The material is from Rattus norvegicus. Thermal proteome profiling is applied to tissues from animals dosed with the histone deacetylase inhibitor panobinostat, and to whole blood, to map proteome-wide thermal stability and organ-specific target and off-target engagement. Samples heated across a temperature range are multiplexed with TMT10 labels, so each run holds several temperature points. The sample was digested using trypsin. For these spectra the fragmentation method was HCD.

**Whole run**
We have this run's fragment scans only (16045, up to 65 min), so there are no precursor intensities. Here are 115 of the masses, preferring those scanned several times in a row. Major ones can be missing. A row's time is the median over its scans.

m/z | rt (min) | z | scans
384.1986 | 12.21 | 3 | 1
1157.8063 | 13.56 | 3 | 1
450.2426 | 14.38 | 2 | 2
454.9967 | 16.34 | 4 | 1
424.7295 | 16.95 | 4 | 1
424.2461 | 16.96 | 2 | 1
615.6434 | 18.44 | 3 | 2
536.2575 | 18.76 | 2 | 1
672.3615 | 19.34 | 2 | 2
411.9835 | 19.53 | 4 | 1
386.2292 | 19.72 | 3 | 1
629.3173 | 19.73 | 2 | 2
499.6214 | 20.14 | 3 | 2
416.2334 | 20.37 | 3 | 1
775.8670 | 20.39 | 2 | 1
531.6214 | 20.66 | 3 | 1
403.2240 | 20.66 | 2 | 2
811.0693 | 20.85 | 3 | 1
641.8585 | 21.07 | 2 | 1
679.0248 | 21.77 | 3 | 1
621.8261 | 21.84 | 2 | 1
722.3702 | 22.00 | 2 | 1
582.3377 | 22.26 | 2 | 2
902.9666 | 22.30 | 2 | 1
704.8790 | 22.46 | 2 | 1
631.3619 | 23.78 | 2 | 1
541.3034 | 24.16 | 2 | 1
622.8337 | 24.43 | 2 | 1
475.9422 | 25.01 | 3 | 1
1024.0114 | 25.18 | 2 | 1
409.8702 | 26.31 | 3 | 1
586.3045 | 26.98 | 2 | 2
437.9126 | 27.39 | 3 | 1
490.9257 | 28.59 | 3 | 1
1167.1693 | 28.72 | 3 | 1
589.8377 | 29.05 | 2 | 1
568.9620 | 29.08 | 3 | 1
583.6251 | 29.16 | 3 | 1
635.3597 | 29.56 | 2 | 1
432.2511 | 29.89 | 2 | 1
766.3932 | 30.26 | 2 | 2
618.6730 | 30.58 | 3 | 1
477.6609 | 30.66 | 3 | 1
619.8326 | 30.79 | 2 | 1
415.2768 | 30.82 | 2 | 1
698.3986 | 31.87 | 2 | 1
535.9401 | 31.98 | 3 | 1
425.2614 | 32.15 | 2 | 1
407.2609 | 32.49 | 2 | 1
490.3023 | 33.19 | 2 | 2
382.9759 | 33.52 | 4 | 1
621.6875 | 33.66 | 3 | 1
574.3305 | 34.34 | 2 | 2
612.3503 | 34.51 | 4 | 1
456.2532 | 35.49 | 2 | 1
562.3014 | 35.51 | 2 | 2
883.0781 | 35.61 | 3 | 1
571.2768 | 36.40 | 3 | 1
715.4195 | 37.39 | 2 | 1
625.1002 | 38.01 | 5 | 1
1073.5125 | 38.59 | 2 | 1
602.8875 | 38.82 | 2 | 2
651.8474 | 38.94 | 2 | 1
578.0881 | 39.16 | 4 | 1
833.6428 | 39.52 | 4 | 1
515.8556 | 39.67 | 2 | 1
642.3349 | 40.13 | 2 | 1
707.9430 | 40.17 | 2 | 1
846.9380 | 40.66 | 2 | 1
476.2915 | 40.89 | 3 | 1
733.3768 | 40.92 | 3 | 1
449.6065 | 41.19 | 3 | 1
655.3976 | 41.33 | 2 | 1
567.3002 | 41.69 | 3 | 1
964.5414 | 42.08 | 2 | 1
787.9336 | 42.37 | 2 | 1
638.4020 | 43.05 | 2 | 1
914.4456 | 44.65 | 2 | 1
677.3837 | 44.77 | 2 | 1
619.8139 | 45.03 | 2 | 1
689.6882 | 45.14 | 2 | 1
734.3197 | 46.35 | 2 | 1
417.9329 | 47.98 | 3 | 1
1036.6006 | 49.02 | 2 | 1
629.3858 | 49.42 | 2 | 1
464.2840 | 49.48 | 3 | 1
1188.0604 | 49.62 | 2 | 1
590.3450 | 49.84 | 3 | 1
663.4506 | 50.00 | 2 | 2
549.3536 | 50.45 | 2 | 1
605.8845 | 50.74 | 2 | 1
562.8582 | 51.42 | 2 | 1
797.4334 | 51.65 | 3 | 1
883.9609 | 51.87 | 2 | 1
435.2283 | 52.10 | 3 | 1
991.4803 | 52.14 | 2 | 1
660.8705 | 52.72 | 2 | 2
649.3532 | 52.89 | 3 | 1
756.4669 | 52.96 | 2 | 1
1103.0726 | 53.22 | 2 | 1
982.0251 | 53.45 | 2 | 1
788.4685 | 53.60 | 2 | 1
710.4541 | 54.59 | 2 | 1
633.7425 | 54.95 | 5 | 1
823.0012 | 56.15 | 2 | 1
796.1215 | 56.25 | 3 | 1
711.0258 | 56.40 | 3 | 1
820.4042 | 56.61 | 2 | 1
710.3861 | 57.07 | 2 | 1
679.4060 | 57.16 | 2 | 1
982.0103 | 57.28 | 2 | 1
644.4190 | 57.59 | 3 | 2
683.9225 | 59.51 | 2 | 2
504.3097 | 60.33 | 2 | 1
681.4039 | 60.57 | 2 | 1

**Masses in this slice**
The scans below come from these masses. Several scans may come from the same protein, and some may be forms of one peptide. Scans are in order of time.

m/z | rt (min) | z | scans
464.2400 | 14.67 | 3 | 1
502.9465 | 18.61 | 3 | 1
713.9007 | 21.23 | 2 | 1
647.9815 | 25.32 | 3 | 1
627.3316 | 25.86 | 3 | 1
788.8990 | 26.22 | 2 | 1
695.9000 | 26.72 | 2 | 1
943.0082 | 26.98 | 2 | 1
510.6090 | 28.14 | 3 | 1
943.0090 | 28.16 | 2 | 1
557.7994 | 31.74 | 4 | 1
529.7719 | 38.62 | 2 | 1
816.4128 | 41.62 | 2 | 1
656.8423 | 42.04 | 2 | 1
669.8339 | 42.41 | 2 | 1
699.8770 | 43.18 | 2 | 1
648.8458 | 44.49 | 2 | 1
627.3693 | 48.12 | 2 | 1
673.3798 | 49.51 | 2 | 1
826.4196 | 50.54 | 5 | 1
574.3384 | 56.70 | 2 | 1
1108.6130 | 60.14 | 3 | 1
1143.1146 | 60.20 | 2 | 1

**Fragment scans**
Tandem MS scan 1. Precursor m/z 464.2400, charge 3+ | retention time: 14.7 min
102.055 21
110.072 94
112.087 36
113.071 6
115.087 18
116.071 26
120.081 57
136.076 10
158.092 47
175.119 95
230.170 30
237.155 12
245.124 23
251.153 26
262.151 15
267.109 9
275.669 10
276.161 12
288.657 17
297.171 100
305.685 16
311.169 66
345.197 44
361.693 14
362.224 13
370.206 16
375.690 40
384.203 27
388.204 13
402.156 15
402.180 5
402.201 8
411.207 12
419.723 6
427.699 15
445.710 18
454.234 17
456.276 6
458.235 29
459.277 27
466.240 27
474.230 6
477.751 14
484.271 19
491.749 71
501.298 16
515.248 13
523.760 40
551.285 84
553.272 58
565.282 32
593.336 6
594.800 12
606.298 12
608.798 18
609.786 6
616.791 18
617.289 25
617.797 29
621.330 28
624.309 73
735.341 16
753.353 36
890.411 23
Best hit: [+229.1629]-DRHEASGFSR
P(correct): 0.99
Fragment matches: {"102.055": "immonium E", "110.072": "immonium H", "112.087": "immonium R-NH3", "120.081": "immonium F", "158.092": "y1-NH3", "175.119": "y1", "230.170": "cleaved tag", "245.124": "y2-NH3", "251.153": "b2++", "262.151": "y2", "267.109": "int HE", "311.169": "b3-NH3++", "345.197": "b1", "375.690": "b4-NH3++", "384.203": "b4++", "411.207": "b5-NH3++", "419.723": "b5++", "445.710": "y8++", "454.234": "b6-H2O++", "458.235": "p-H2O+++", "466.240": "y4", "484.271": "b2-NH3", "491.749": "b7++", "501.298": "b2", "515.248": "y9-NH3++", "523.760": "y9++", "553.272": "y5", "565.282": "b8++", "606.298": "y6-H2O", "608.798": "b9++", "621.330": "b3-NH3", "624.309": "y6", "735.341": "y7-H2O", "753.353": "y7", "890.411": "y8"}

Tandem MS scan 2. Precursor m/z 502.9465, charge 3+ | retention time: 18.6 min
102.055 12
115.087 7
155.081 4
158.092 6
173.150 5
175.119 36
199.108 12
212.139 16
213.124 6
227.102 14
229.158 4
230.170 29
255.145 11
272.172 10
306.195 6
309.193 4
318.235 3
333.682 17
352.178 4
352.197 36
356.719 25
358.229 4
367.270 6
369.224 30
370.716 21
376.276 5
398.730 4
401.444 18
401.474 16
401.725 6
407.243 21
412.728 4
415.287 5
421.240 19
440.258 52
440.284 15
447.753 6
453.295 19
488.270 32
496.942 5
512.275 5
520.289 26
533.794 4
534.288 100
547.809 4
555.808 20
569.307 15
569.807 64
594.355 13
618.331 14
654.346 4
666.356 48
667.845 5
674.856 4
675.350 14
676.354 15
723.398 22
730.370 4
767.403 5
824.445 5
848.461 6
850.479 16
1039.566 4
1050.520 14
Best hit: [+229.1629]-ARPGETPEAPPR
P(correct): 0.99
Fragment matches: {"102.055": "immonium E", "155.081": "int PG", "158.092": "y1-NH3", "175.119": "y1", "199.108": "int TP", "227.102": "int PE", "229.158": "b2++", "230.170": "cleaved tag", "255.145": "y2-NH3", "272.172": "y2", "306.195": "b4++", "333.682": "y6++", "352.197": "y3-NH3", "369.224": "y3", "370.716": "b5++", "412.728": "b6-NH3++", "421.240": "b6++", "440.258": "y4", "440.284": "b2-NH3", "496.942": "p-H2O+++", "534.288": "b8++", "569.307": "y5", "569.807": "b9++", "594.355": "b4-NH3", "618.331": "b10++", "666.356": "y6", "723.398": "b5-NH3", "767.403": "y7", "824.445": "b6-NH3", "1050.520": "y10"}

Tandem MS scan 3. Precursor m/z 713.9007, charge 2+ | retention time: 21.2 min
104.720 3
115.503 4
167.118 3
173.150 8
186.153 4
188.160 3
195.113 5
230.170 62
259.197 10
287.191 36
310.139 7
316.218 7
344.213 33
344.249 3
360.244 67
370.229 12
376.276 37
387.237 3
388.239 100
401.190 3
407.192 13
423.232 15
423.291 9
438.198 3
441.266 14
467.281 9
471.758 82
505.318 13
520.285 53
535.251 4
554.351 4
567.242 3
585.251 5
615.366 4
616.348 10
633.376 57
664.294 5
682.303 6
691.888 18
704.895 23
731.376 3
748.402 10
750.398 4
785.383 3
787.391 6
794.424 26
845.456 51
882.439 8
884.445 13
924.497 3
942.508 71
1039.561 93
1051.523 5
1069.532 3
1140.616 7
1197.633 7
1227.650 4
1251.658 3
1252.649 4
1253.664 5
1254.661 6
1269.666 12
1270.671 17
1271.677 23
Best hit: [+229.1629]-GTPPPDQEK[+229.1629]
P(correct): 0.99
Fragment matches: {"167.118": "int PP-CO", "195.113": "int PP", "230.170": "cleaved tag", "259.197": "a1", "287.191": "b1", "310.139": "int PPD", "360.244": "a2", "370.229": "b2-H2O", "376.276": "y1", "388.239": "b2", "407.192": "int PPPD", "423.232": "y5++", "438.198": "int PPDQ", "467.281": "b3-H2O", "471.758": "y6++", "505.318": "y2", "520.285": "y7++", "535.251": "int PPPDQ", "567.242": "int PPDQE", "615.366": "y3-H2O", "616.348": "y3-NH3", "633.376": "y3", "664.294": "int PPPDQE", "704.895": "p-H2O++", "731.376": "y4-NH3", "748.402": "y4", "794.424": "b6", "845.456": "y5", "924.497": "y6-H2O", "942.508": "y6", "1039.561": "y7", "1051.523": "b8", "1140.616": "y8"}

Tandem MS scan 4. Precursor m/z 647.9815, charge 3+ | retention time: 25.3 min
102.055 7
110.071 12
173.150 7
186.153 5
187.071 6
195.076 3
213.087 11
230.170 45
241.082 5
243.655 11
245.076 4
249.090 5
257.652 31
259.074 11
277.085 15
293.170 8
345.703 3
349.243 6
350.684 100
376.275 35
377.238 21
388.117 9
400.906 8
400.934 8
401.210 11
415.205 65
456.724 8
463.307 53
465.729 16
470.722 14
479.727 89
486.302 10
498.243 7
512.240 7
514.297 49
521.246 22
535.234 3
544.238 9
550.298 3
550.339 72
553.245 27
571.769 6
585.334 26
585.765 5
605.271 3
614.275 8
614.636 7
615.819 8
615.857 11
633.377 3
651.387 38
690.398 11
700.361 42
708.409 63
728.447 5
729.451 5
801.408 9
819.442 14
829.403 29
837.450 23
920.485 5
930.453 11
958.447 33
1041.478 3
Best hit: [+229.1629]-FHADEEM[+15.9949]EGTSSK[+229.1629]
P(correct): 0.99
Fragment matches: {"102.055": "immonium E", "110.071": "immonium H", "187.071": "int AD", "230.170": "cleaved tag", "245.076": "int DE", "249.090": "int EM[+15.9949]-CO", "257.652": "b2++", "259.074": "int EM[+15.9949]-H2O", "277.085": "int EM[+15.9949]", "293.170": "b3++", "345.703": "y5-H2O++", "349.243": "a1", "350.684": "b4++", "376.275": "y1", "377.238": "b1", "415.205": "b5++", "463.307": "y2", "470.722": "b6-H2O++", "479.727": "b6++", "486.302": "a2", "514.297": "b2", "544.238": "b7-H2O++", "550.339": "y3", "553.245": "b7++", "585.334": "b3", "633.377": "y4-H2O", "651.387": "y4", "690.398": "y5-H2O", "700.361": "b4", "708.409": "y5", "801.408": "a5", "819.442": "y6-H2O", "829.403": "b5", "837.450": "y6", "920.485": "y7-CH4SO", "930.453": "a6", "958.447": "b6", "1041.478": "b7-CH4SO"}

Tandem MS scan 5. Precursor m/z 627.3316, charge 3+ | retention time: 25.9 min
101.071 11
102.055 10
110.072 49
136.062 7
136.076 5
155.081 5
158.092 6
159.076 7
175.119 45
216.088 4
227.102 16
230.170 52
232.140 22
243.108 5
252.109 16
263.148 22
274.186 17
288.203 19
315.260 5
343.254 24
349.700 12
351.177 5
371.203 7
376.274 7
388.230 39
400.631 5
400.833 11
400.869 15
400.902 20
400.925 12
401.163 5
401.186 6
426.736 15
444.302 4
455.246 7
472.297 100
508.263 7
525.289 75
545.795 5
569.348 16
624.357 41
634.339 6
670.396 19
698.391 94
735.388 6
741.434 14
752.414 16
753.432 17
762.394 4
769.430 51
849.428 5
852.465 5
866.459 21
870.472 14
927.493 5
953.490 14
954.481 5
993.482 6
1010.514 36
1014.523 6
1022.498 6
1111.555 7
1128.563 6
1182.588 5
Best hit: [+229.1629]-IEPEATGSNQVHNVR
P(correct): 0.99
Fragment matches: {"101.071": "immonium Q", "102.055": "immonium E", "110.072": "immonium H", "158.092": "y1-NH3", "159.076": "int TG", "175.119": "y1", "227.102": "int EP", "230.170": "cleaved tag", "243.108": "int NQ", "252.109": "int HN", "263.148": "y4++", "274.186": "y2", "315.260": "a1", "343.254": "b1", "351.177": "int VHN", "371.203": "y3-NH3", "388.230": "y3", "444.302": "a2", "472.297": "b2", "508.263": "y4-NH3", "525.289": "y4", "569.348": "b3", "624.357": "y5", "670.396": "a4", "698.391": "b4", "735.388": "y6-NH3", "741.434": "a5", "752.414": "y6", "769.430": "b5", "849.428": "y7-NH3", "852.465": "b6-H2O", "866.459": "y7", "870.472": "b6", "927.493": "b7", "953.490": "y8", "993.482": "y9-NH3", "1010.514": "y9", "1014.523": "b8", "1111.555": "y10", "1128.563": "b9", "1182.588": "y11"}

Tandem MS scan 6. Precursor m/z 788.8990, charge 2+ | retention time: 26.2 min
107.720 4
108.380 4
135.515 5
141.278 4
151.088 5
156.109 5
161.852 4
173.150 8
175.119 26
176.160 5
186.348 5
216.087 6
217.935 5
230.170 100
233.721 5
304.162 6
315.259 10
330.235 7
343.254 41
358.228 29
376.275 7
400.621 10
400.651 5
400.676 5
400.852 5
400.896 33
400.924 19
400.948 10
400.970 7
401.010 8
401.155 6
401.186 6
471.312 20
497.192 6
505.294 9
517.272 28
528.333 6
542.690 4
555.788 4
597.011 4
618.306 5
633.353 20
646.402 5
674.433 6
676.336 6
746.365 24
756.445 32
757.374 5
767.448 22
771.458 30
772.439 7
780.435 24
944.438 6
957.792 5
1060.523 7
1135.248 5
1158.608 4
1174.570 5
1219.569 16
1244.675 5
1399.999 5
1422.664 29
Best hit: [+229.1629]-QFQPSQDNVER
P(correct): 0.99
Fragment matches: {"175.119": "y1", "230.170": "cleaved tag", "304.162": "y2", "330.235": "a1", "358.228": "b1", "505.294": "b2", "517.272": "y4", "633.353": "b3", "944.438": "y8", "1060.523": "b7", "1174.570": "b8", "1219.569": "y10"}

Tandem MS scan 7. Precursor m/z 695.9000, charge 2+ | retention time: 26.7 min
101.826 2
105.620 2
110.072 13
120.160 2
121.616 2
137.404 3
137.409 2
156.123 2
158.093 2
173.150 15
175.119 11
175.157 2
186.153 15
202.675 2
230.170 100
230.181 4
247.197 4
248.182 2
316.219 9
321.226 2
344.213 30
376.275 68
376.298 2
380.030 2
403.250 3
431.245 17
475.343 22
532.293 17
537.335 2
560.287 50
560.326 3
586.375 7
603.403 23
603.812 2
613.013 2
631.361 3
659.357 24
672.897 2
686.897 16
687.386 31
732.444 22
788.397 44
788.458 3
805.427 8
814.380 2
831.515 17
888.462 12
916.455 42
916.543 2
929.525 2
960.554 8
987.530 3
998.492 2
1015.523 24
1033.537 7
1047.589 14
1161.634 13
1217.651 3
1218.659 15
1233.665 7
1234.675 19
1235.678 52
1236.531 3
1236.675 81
Best hit: [+229.1629]-NSEVEQVK[+229.1629]
P(correct): 0.99
Fragment matches: {"230.170": "cleaved tag", "316.219": "a1", "344.213": "b1", "376.275": "y1", "403.250": "a2", "431.245": "b2", "475.343": "y2", "532.293": "a3", "560.287": "b3", "586.375": "y3-NH3", "603.403": "y3", "631.361": "a4", "659.357": "b4", "686.897": "p-H2O++", "687.386": "p-NH3++", "732.444": "y4", "788.397": "b5", "831.515": "y5", "888.462": "a6", "916.455": "b6", "960.554": "y6", "987.530": "a7", "998.492": "b7-NH3", "1015.523": "b7", "1047.589": "y7"}

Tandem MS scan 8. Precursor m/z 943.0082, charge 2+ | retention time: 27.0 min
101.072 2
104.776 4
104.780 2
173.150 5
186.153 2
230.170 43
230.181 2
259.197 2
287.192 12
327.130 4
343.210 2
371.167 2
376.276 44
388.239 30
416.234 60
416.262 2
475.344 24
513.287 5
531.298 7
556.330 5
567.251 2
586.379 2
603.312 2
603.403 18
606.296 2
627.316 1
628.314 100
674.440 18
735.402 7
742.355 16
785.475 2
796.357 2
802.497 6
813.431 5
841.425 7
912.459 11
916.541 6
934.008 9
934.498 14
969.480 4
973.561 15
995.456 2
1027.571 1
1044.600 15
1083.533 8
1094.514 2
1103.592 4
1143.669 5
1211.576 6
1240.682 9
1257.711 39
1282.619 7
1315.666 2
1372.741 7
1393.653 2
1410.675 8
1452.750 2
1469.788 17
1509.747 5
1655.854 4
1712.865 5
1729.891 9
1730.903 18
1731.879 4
Best hit: [+229.1629]-GEPN[+0.9840]NVAGNQAQVK[+229.1629]
P(correct): 0.90
Fragment matches: {"101.072": "immonium Q", "230.170": "cleaved tag", "259.197": "a1", "287.192": "b1", "327.130": "int PN[+0.9840]N", "371.167": "int AGNQ", "376.276": "y1", "388.239": "a2", "416.234": "b2", "475.344": "y2", "513.287": "b3", "586.379": "y3-NH3", "603.403": "y3", "628.314": "b4", "674.440": "y4", "735.402": "y12++", "742.355": "b5", "785.475": "y5-NH3", "802.497": "y5", "813.431": "a6", "841.425": "b6", "912.459": "b7", "916.541": "y6", "934.008": "p-H2O++", "934.498": "p-NH3++", "969.480": "b8", "973.561": "y7", "1027.571": "y8-NH3", "1044.600": "y8", "1083.533": "b9", "1143.669": "y9", "1211.576": "b10", "1240.682": "y10-NH3", "1257.711": "y10", "1282.619": "b11", "1372.741": "y11", "1393.653": "b12-NH3", "1410.675": "b12", "1469.788": "y12", "1509.747": "b13"}

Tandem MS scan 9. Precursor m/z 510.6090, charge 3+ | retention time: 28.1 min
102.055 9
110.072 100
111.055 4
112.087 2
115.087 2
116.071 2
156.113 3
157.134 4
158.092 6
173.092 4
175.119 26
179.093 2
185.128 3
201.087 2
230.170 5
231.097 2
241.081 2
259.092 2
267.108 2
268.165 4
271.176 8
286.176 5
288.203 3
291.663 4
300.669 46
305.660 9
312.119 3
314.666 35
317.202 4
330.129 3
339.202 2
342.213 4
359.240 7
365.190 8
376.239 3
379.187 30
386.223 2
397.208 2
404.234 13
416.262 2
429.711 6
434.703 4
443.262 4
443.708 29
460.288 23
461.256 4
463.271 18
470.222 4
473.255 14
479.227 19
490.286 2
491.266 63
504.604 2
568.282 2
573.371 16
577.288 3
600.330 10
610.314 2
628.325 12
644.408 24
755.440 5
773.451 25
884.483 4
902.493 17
Best hit: [+229.1629]-SSSHEEAITALR
P(correct): 0.99
Fragment matches: {"102.055": "immonium E", "110.072": "immonium H", "112.087": "immonium R-NH3", "157.134": "int AI-CO", "158.092": "y1-NH3", "173.092": "int TA", "175.119": "y1", "185.128": "int AI", "201.087": "int EA", "230.170": "cleaved tag", "231.097": "int EE-CO", "241.081": "int EE-H2O", "259.092": "int EE", "267.108": "int HE", "268.165": "int AIT-H2O", "271.176": "y2-NH3", "286.176": "int AIT", "288.203": "y2", "305.660": "b4-H2O++", "312.119": "int EEA-H2O", "314.666": "b4++", "317.202": "b1", "330.129": "int EEA", "342.213": "y3-NH3", "359.240": "y3", "376.239": "a2", "379.187": "b5++", "386.223": "b2-H2O", "404.234": "b2", "434.703": "b6-H2O++", "443.262": "y4-NH3", "443.708": "b6++", "460.288": "y4", "463.271": "a3", "470.222": "b7-H2O++", "473.255": "b3-H2O", "479.227": "b7++", "491.266": "b3", "504.604": "p-H2O+++", "573.371": "y5", "577.288": "b9-H2O++", "600.330": "a4", "610.314": "b4-H2O", "628.325": "b4", "644.408": "y6", "755.440": "y7-H2O", "773.451": "y7", "884.483": "y8-H2O", "902.493": "y8"}

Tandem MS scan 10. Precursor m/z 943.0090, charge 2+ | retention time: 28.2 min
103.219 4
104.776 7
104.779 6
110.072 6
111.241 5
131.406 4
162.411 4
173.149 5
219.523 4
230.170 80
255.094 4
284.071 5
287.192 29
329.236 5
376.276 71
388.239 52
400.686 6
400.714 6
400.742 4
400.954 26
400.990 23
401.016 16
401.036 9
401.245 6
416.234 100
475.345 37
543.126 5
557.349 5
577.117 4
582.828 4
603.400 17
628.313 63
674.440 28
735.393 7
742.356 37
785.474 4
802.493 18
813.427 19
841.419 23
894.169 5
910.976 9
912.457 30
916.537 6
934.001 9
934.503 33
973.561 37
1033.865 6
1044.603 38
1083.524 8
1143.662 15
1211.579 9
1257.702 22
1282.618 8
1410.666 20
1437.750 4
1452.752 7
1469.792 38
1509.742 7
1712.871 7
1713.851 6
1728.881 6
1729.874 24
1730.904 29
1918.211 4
Same precursor as scan 8. Shared peaks include that scan's y5, y6, y7, y8, y9, y10, y12 and y12++.
Best hit: [+229.1629]-GEPN[+0.9840]NVAGNQAQVK[+229.1629]
P(correct): 0.98
Fragment matches: {"230.170": "cleaved tag", "287.192": "b1", "376.276": "y1", "388.239": "a2", "416.234": "b2", "475.345": "y2", "603.400": "y3", "628.313": "b4", "674.440": "y4", "735.393": "y12++", "742.356": "b5", "785.474": "y5-NH3", "802.493": "y5", "813.427": "a6", "841.419": "b6", "912.457": "b7", "916.537": "y6", "934.001": "p-H2O++", "934.503": "p-NH3++", "973.561": "y7", "1044.603": "y8", "1083.524": "b9", "1143.662": "y9", "1211.579": "b10", "1257.702": "y10", "1282.618": "b11", "1410.666": "b12", "1452.752": "y12-NH3", "1469.792": "y12", "1509.742": "b13"}

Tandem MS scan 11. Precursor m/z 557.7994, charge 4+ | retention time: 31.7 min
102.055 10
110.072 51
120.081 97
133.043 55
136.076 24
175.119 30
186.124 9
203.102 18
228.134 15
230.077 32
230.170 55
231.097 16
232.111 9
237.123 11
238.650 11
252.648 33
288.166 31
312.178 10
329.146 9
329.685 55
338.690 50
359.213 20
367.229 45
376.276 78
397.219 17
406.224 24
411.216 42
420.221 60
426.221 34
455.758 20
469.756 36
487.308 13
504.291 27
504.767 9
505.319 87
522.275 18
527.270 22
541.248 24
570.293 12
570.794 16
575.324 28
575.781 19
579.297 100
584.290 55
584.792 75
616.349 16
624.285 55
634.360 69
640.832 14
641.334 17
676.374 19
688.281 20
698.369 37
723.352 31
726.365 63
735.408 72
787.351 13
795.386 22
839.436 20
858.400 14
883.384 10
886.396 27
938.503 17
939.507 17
Best hit: [+229.1629]-HHATYVN[+0.9840]NLNVTEEK[+229.1629]
P(correct): 0.85
Also possible: [+229.1629]-HHATYVNN[+0.9840]LNVTEEK[+229.1629] (0.10)
Same sequence; the site is what is uncertain.
Fragment matches for the leading candidate: {"102.055": "immonium E", "110.072": "immonium H", "136.076": "immonium Y", "203.102": "int TE-CO", "228.134": "int NL", "230.077": "int N[+0.9840]N", "230.170": "cleaved tag", "231.097": "int TE", "252.648": "b2++", "288.166": "b3++", "329.146": "int VN[+0.9840]N", "329.685": "b4-H2O++", "338.690": "b4++", "367.229": "b1", "376.276": "y1", "411.216": "b5-H2O++", "420.221": "b5++", "469.756": "b6++", "487.308": "y2-H2O", "504.291": "b2", "505.319": "y2", "527.270": "b7++", "575.324": "b3", "575.781": "b8-NH3++", "584.290": "b8++", "584.792": "b8++ 13C", "616.349": "y3-H2O", "634.360": "y3", "640.832": "b9++", "641.334": "b9++ 13C", "676.374": "b4", "735.408": "y4", "839.436": "b5", "938.503": "b6", "939.507": "b6 13C"}

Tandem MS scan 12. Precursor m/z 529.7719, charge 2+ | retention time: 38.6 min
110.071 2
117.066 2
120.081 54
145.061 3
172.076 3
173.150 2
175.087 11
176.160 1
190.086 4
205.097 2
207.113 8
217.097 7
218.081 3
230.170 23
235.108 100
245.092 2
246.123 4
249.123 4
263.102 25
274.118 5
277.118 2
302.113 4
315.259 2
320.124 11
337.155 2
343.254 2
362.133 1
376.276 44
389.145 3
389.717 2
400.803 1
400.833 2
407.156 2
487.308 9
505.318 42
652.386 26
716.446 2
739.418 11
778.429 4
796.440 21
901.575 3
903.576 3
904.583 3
Best hit: DFGSFEK[+229.1629]
P(correct): 0.99
Fragment matches: {"117.066": "int GS-CO", "120.081": "immonium F", "145.061": "int GS", "205.097": "int FG", "230.170": "cleaved tag", "235.108": "a2", "245.092": "b2-H2O", "249.123": "int FE-CO", "263.102": "b2", "277.118": "int FE", "302.113": "b3-H2O", "320.124": "b3", "376.276": "y1", "389.145": "b4-H2O", "389.717": "y5-H2O++", "407.156": "b4", "487.308": "y2-H2O", "505.318": "y2", "652.386": "y3", "739.418": "y4", "778.429": "y5-H2O", "796.440": "y5"}

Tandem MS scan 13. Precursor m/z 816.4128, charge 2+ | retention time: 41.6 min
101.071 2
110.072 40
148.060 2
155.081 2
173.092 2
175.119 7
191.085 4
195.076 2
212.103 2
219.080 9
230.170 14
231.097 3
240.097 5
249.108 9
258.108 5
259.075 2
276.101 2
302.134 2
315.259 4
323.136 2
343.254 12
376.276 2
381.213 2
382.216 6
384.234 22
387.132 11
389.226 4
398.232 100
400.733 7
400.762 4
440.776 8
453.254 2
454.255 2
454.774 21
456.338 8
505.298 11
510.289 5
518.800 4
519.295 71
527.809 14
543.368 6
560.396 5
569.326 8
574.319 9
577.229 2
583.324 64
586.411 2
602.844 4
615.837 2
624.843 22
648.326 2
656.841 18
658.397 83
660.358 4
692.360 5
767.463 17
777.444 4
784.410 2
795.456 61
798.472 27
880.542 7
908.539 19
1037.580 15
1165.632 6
Best hit: [+229.1629]-LLSDHIEQM[+15.9949]ATE
P(correct): 0.99
Fragment matches: {"101.071": "immonium Q", "110.072": "immonium H", "148.060": "y1", "155.081": "int AT-H2O", "173.092": "int AT", "191.085": "int M[+15.9949]A-CO", "219.080": "int M[+15.9949]A", "230.170": "cleaved tag", "231.097": "y2-H2O", "240.097": "int EQ-H2O", "249.108": "y2", "258.108": "int EQ", "276.101": "int QM[+15.9949]", "302.134": "y3-H2O", "315.259": "a1", "343.254": "b1", "454.774": "b6++", "456.338": "b2", "510.289": "b7-H2O++", "519.295": "b7++", "543.368": "b3", "574.319": "b8-H2O++", "577.229": "y5-H2O", "583.324": "b8++", "648.326": "b9-NH3++", "656.841": "b9++", "658.397": "b4", "692.360": "b10++", "767.463": "a5", "777.444": "b5-H2O", "784.410": "p-CH4SO++", "795.456": "b5", "880.542": "a6", "908.539": "b6", "1037.580": "b7", "1165.632": "b8"}

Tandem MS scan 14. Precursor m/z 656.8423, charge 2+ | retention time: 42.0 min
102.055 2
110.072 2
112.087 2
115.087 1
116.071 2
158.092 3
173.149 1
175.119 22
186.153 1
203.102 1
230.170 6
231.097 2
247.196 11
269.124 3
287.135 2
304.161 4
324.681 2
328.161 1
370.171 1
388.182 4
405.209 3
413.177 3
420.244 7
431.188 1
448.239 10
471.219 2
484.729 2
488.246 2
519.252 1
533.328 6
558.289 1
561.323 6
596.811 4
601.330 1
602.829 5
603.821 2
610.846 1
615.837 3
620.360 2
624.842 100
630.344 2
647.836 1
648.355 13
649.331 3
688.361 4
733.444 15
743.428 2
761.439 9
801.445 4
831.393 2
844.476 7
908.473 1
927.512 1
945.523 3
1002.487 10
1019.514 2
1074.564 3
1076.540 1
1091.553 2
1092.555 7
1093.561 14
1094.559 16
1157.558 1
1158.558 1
Best hit: [+229.1629]-W[+31.9898]ISIM[+15.9949]TER
P(correct): 0.90
Fragment matches: {"102.055": "immonium E", "112.087": "immonium R-NH3", "158.092": "y1-NH3", "175.119": "y1", "230.170": "cleaved tag", "287.135": "y2-NH3", "304.161": "y2", "388.182": "y3-NH3", "405.209": "y3", "420.244": "a1", "448.239": "b1", "488.246": "y4-CH4SO", "533.328": "a2", "561.323": "b2", "601.330": "y5-CH4SO", "620.360": "a3", "624.842": "p-CH4SO++", "630.344": "b3-H2O", "647.836": "p-H2O++", "648.355": "b3", "688.361": "y6-CH4SO", "733.444": "a4", "743.428": "b4-H2O", "761.439": "b4", "801.445": "y7-CH4SO", "844.476": "b5-CH4SO", "908.473": "b5", "945.523": "b6-CH4SO", "1074.564": "b7-CH4SO"}

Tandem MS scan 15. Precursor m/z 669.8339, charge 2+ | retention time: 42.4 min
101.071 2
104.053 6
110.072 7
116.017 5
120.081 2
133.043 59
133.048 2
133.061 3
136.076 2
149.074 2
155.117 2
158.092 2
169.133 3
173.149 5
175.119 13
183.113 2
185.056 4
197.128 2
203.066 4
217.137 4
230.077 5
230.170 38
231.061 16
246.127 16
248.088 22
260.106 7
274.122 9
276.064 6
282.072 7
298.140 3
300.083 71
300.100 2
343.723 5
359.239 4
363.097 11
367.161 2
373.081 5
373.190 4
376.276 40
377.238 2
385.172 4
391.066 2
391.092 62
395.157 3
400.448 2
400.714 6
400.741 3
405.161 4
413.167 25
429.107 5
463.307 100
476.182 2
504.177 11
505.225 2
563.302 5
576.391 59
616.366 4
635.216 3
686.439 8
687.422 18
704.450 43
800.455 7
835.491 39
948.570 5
Best hit: DDC[+57.0215]LMQLSK[+229.1629]
P(correct): 0.99
Fragment matches: {"101.071": "immonium Q", "104.053": "immonium M", "133.043": "immonium C(cam)", "203.066": "a2", "230.170": "cleaved tag", "231.061": "b2", "246.127": "int C[+57.0215]L-CO", "260.106": "int MQ", "274.122": "int C[+57.0215]L", "276.064": "int DC[+57.0215]", "343.723": "y4-H2O++", "363.097": "a3", "373.081": "b3-H2O", "373.190": "int LMQ", "376.276": "y1", "391.092": "b3", "405.161": "int C[+57.0215]LM", "463.307": "y2", "476.182": "a4", "504.177": "b4", "576.391": "y3", "635.216": "b5", "686.439": "y4-H2O", "687.422": "y4-NH3", "704.450": "y4", "835.491": "y5", "948.570": "y6"}

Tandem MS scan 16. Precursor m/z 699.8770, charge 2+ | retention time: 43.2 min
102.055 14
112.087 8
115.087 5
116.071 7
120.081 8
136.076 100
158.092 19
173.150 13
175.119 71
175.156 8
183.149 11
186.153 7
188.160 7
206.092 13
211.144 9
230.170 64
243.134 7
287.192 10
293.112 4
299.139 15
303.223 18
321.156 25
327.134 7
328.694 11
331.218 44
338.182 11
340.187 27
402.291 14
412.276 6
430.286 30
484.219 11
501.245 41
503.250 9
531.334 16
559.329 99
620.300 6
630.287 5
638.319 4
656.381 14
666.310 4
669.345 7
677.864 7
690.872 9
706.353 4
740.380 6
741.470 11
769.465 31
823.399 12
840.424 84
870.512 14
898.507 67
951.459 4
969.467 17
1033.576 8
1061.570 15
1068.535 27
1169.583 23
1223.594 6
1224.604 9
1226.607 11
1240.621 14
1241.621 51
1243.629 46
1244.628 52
Best hit: [+229.1629]-TVEPLEYYR
P(correct): 0.99
Fragment matches: {"102.055": "immonium E", "112.087": "immonium R-NH3", "136.076": "immonium Y", "158.092": "y1-NH3", "175.119": "y1", "183.149": "int PL-CO", "211.144": "int PL", "230.170": "cleaved tag", "243.134": "int LE", "293.112": "int EY", "299.139": "int YY-CO", "303.223": "a1", "321.156": "y2-NH3", "327.134": "int YY", "331.218": "b1", "338.182": "y2", "340.187": "int EPL", "402.291": "a2", "412.276": "b2-H2O", "430.286": "b2", "484.219": "y3-NH3", "501.245": "y3", "503.250": "int PLEY", "531.334": "a3", "559.329": "b3", "630.287": "y4", "656.381": "b4", "666.310": "int PLEYY", "690.872": "p-H2O++", "741.470": "a5", "769.465": "b5", "823.399": "y6-NH3", "840.424": "y6", "870.512": "a6", "898.507": "b6", "951.459": "y7-H2O", "969.467": "y7", "1033.576": "a7", "1061.570": "b7", "1068.535": "y8"}

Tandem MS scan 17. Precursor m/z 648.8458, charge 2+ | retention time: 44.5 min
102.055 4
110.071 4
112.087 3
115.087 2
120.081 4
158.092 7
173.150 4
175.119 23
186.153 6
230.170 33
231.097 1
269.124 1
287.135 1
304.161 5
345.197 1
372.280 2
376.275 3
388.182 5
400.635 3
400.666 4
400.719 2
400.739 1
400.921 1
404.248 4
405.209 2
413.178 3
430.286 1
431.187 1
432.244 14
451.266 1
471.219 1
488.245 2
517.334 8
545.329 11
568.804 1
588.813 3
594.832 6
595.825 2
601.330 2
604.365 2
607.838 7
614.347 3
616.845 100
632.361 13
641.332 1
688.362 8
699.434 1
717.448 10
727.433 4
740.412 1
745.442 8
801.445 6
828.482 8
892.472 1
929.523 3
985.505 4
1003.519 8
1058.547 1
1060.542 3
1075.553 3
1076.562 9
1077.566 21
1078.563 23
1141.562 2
Against scan 14, the neutral mass is about 15.99 Da lighter. Shared peaks include scan 14's y1, y2 and y3. Moved by the same mass: that scan's b1 to 432.244, b2 to 545.329, b3 to 632.361, b4 to 745.442, b5 to 892.472.
Best hit: [+229.1629]-W[+15.9949]ISIM[+15.9949]TER
P(correct): 0.90
Fragment matches: {"102.055": "immonium E", "112.087": "immonium R-NH3", "158.092": "y1-NH3", "175.119": "y1", "230.170": "cleaved tag", "287.135": "y2-NH3", "304.161": "y2", "388.182": "y3-NH3", "404.248": "a1", "405.209": "y3", "432.244": "b1", "488.245": "y4-CH4SO", "517.334": "a2", "545.329": "b2", "601.330": "y5-CH4SO", "604.365": "a3", "614.347": "b3-H2O", "616.845": "p-CH4SO++", "632.361": "b3", "688.362": "y6-CH4SO", "717.448": "a4", "727.433": "b4-H2O", "745.442": "b4", "801.445": "y7-CH4SO", "828.482": "b5-CH4SO", "892.472": "b5", "929.523": "b6-CH4SO"}

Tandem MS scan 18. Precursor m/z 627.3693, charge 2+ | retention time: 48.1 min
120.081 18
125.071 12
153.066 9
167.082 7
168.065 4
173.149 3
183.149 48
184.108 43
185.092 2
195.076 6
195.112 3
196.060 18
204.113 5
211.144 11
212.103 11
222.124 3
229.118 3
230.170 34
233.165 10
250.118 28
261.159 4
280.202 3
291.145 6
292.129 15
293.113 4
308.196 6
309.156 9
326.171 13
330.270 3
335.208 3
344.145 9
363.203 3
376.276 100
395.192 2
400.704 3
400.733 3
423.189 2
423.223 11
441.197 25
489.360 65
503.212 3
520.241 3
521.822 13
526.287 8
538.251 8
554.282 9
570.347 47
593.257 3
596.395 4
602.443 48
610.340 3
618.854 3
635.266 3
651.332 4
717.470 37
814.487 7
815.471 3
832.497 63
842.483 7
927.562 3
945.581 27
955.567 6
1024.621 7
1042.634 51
Best hit: NPPIDDLIK[+229.1629]
P(correct): 0.99
Fragment matches: {"183.149": "int PI-CO", "184.108": "a2", "195.076": "b2-NH3", "195.112": "int PP", "211.144": "int PI", "212.103": "b2", "229.118": "int ID", "230.170": "cleaved tag", "291.145": "b3-H2O", "292.129": "b3-NH3", "308.196": "int PPI", "309.156": "b3", "326.171": "int PID", "344.145": "int IDD", "376.276": "y1", "423.223": "int PPID", "441.197": "int PIDD", "489.360": "y2", "520.241": "b5-NH3", "521.822": "y7++", "538.251": "int PPIDD", "554.282": "int PIDDL", "570.347": "y8++", "602.443": "y3", "618.854": "p-NH3++", "635.266": "b6-NH3", "651.332": "int PPIDDL", "717.470": "y4", "814.487": "y5-H2O", "815.471": "y5-NH3", "832.497": "y5", "927.562": "y6-H2O", "945.581": "y6", "1024.621": "y7-H2O", "1042.634": "y7"}

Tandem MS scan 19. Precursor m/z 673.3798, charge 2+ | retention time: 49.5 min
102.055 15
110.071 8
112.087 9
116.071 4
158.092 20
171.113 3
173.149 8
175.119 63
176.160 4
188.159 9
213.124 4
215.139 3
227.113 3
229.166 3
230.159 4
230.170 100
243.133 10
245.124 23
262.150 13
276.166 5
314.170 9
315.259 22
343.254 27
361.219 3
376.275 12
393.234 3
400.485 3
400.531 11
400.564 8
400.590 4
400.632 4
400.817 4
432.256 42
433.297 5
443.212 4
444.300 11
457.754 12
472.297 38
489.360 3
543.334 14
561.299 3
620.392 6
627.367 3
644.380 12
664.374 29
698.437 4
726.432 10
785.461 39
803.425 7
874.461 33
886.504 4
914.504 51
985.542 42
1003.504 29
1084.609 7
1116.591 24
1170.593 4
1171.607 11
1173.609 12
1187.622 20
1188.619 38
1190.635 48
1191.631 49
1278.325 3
Best hit: [+229.1629]-LEAELEAVSR
P(correct): 0.99
Fragment matches: {"102.055": "immonium E", "112.087": "immonium R-NH3", "158.092": "y1-NH3", "171.113": "int AV", "175.119": "y1", "215.139": "int EL-CO", "230.170": "cleaved tag", "243.133": "int EL", "245.124": "y2-NH3", "262.150": "y2", "314.170": "int AEL", "315.259": "a1", "343.254": "b1", "361.219": "y3", "432.256": "y4", "443.212": "int EAEL", "444.300": "a2", "472.297": "b2", "543.334": "b3", "561.299": "y5", "664.374": "p-H2O++", "785.461": "b5", "803.425": "y7", "874.461": "y8", "886.504": "a6", "914.504": "b6", "985.542": "b7", "1003.504": "y9", "1084.609": "b8"}

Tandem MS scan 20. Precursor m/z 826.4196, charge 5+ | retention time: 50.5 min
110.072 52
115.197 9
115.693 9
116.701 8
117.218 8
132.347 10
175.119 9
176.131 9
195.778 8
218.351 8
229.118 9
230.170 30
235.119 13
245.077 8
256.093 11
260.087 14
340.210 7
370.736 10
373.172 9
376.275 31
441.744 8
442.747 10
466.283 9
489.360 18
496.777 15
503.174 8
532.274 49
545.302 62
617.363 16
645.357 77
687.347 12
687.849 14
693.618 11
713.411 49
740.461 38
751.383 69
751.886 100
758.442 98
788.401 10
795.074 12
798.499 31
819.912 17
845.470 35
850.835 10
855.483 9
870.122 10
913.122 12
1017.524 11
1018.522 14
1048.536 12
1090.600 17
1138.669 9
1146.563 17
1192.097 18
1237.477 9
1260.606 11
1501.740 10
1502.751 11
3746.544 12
Best hit: [+229.1629]-GMNLLSGDENLGSEVGTQETLLHPGEEPHDGGHLK[+229.1629] as its M+2 isotope
P(correct): 0.90
Fragment matches: {"110.072": "immonium H", "229.118": "int EV", "230.170": "cleaved tag", "235.119": "int HP", "245.077": "int DE", "260.087": "int SGD", "370.736": "y5++", "373.172": "int LSGD", "376.275": "y1", "489.360": "y2", "496.777": "y7++", "532.274": "b3", "545.302": "y8++", "617.363": "a4", "645.357": "b4", "740.461": "y5", "751.383": "y12++", "751.886": "y12++ 13C", "758.442": "b5", "819.912": "y13++", "845.470": "b6", "855.483": "y6", "1017.524": "b8", "1018.522": "b8 13C", "1146.563": "b9", "1260.606": "b10"}

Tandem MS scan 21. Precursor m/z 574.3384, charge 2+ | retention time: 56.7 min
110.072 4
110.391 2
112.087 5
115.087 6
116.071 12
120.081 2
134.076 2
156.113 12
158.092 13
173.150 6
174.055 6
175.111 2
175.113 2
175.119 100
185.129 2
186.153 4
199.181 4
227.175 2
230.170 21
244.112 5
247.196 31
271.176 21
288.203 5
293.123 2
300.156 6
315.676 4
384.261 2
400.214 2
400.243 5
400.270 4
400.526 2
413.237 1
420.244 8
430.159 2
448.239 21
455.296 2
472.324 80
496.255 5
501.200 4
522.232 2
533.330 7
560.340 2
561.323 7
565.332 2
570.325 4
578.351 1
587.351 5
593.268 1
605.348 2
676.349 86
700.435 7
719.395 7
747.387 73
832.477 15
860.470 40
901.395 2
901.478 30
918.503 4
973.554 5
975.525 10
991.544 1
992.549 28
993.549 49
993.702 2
Best hit: [+229.1629]-W[+31.9898]LDALIR
P(correct): 0.90
Fragment matches: {"112.087": "immonium R-NH3", "158.092": "y1-NH3", "175.119": "y1", "185.129": "int AL", "199.181": "int LI-CO", "227.175": "int LI", "230.170": "cleaved tag", "271.176": "y2-NH3", "288.203": "y2", "300.156": "int LDA", "384.261": "y3-NH3", "413.237": "int LDAL", "420.244": "a1", "448.239": "b1", "455.296": "y4-NH3", "472.324": "y4", "533.330": "a2", "561.323": "b2", "565.332": "p-H2O++", "570.325": "y5-NH3", "587.351": "y5", "676.349": "b3", "700.435": "y6", "719.395": "a4", "747.387": "b4", "832.477": "a5", "860.470": "b5", "973.554": "b6"}

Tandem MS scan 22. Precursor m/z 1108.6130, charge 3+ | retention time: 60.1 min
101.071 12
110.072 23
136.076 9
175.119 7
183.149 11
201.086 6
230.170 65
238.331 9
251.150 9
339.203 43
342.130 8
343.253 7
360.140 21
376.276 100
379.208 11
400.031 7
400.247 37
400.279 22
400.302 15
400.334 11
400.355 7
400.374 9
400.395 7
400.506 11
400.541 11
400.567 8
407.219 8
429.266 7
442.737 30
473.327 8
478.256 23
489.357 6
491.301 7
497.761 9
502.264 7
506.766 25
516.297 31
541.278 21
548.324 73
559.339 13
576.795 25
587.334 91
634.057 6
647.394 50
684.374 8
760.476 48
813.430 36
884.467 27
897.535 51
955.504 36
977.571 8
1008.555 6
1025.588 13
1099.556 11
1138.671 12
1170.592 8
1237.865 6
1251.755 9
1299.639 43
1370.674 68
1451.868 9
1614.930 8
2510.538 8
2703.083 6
Best hit: [+229.1629]-AGASAPEAAGSAEAPLQYSLLLQHLVGDK[+229.1629] as its M+1 isotope
P(correct): 0.95
Fragment matches: {"101.071": "immonium Q", "110.072": "immonium H", "136.076": "immonium Y", "201.086": "int EA", "230.170": "cleaved tag", "251.150": "int HL", "339.203": "int PLQ", "376.276": "y1", "379.208": "int LQH", "429.266": "b3", "491.301": "y2", "502.264": "int PLQY", "516.297": "b4", "548.324": "y3", "559.339": "a5", "587.334": "b5", "647.394": "y4", "760.476": "y5", "813.430": "b7", "884.467": "b8", "897.535": "y6", "955.504": "b9", "1025.588": "y7", "1099.556": "b11", "1138.671": "y8", "1170.592": "b12", "1251.755": "y9", "1299.639": "b13", "1370.674": "b14", "1451.868": "y11", "1614.930": "y12"}

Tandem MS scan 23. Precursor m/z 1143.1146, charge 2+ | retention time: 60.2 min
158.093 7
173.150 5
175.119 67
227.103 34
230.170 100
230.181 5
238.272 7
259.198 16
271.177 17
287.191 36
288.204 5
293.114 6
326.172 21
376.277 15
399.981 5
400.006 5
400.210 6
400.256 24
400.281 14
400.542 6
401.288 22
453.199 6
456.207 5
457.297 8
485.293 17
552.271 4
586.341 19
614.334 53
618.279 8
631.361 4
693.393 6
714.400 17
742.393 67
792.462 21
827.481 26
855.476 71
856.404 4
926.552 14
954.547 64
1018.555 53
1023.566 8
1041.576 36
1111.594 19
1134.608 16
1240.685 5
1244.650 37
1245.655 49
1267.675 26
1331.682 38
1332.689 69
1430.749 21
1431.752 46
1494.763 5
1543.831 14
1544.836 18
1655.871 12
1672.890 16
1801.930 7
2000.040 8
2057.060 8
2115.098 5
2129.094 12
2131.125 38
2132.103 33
Best hit: [+229.1629]-GPTEQLVSPEPEVYEILR
P(correct): 0.99
Fragment matches: {"158.093": "y1-NH3", "175.119": "y1", "227.103": "int PE", "230.170": "cleaved tag", "259.198": "a1", "271.177": "y2-NH3", "287.191": "b1", "288.204": "y2", "293.114": "int YE", "326.172": "int PEV", "401.288": "y3", "453.199": "int PEPE", "456.207": "int PTEQ", "457.297": "a3", "485.293": "b3", "586.341": "a4", "614.334": "b4", "618.279": "int PEVYE", "693.393": "y5", "714.400": "a5", "742.393": "b5", "792.462": "y6", "827.481": "a6", "855.476": "b6", "926.552": "a7", "954.547": "b7", "1018.555": "y8", "1023.566": "b8-H2O", "1041.576": "b8", "1134.608": "p-NH3++", "1244.650": "y10", "1245.655": "y10 13C", "1267.675": "b10", "1331.682": "y11", "1430.749": "y12", "1543.831": "y13", "1544.836": "y13 13C"}

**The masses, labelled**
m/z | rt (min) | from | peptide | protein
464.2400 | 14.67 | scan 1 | [+229.1629]-DRHEASGFSR | Rbm17
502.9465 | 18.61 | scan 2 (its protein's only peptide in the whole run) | [+229.1629]-ARPGETPEAPPR | Ehbp1l1 (rests on one peptide)
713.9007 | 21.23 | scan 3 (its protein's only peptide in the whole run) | [+229.1629]-GTPPPDQEK[+229.1629] | Lactb (rests on one peptide)
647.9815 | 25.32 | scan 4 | [+229.1629]-FHADEEM[+15.9949]EGTSSK[+229.1629] | Prex1
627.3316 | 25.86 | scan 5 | [+229.1629]-IEPEATGSNQVHNVR | Rasal3
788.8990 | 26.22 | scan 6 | [+229.1629]-QFQPSQDNVER | Rasal3
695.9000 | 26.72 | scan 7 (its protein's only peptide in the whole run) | [+229.1629]-NSEVEQVK[+229.1629] | Pisd (rests on one peptide)
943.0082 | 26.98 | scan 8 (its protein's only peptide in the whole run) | [+229.1629]-GEPN[+0.9840]NVAGNQAQVK[+229.1629] | Fkbp4 (rests on one peptide)
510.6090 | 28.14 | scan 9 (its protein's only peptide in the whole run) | [+229.1629]-SSSHEEAITALR | Patj (rests on one peptide)
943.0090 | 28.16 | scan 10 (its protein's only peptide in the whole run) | [+229.1629]-GEPN[+0.9840]NVAGNQAQVK[+229.1629] | Fkbp4 (rests on one peptide)
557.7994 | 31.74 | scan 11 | [+229.1629]-HHATYVN[+0.9840]NLNVTEEK[+229.1629] (site uncertain) | Sod2
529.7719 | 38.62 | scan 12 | DFGSFEK[+229.1629] | Sod2
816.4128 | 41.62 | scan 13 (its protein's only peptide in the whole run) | [+229.1629]-LLSDHIEQM[+15.9949]ATE | SBF1/SBF2 domain-containing protein (A6IZL7) (rests on one peptide)
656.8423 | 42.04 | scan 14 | [+229.1629]-W[+31.9898]ISIM[+15.9949]TER | Anxa2
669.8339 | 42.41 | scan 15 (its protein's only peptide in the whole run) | DDC[+57.0215]LMQLSK[+229.1629] | Cryl1 (rests on one peptide)
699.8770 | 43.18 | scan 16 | [+229.1629]-TVEPLEYYR | Exosc8
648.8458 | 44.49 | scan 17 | [+229.1629]-W[+15.9949]ISIM[+15.9949]TER | Anxa2
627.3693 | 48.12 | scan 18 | NPPIDDLIK[+229.1629] | Kpna4
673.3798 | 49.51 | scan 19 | [+229.1629]-LEAELEAVSR | Clip2
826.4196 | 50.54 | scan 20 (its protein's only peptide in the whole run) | [+229.1629]-GMNLLSGDENLGSEVGTQETLLHPGEEPHDGGHLK[+229.1629] as its M+2 isotope | Son (rests on one peptide)
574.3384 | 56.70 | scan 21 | [+229.1629]-W[+31.9898]LDALIR | Prex1
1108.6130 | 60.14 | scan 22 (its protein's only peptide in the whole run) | [+229.1629]-AGASAPEAAGSAEAPLQYSLLLQHLVGDK[+229.1629] as its M+1 isotope | Timm22 (rests on one peptide)
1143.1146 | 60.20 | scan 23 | [+229.1629]-GPTEQLVSPEPEVYEILR | Ppm1b

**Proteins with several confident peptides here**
- Scans 4 and 21: 2 peptides of Phosphatidylinositol 3,4,5-trisphosphate-dependent Rac exchanger 1 protein (Prex1, A0A8I6GLR6). These scans cover residues 378-384 and 590-602 of its 1646 residues.
- Scans 5 and 6: 2 peptides of RAS protein activator like 3 (Rasal3, A0A8I6GE24). These scans cover residues 208-222 and 316-326 of its 1038 residues.
- Scans 11 and 12: 2 peptides of Superoxide dismutase [Mn], mitochondrial (Sod2, P07895). These scans cover residues 54-68 and 124-130 of its 222 residues.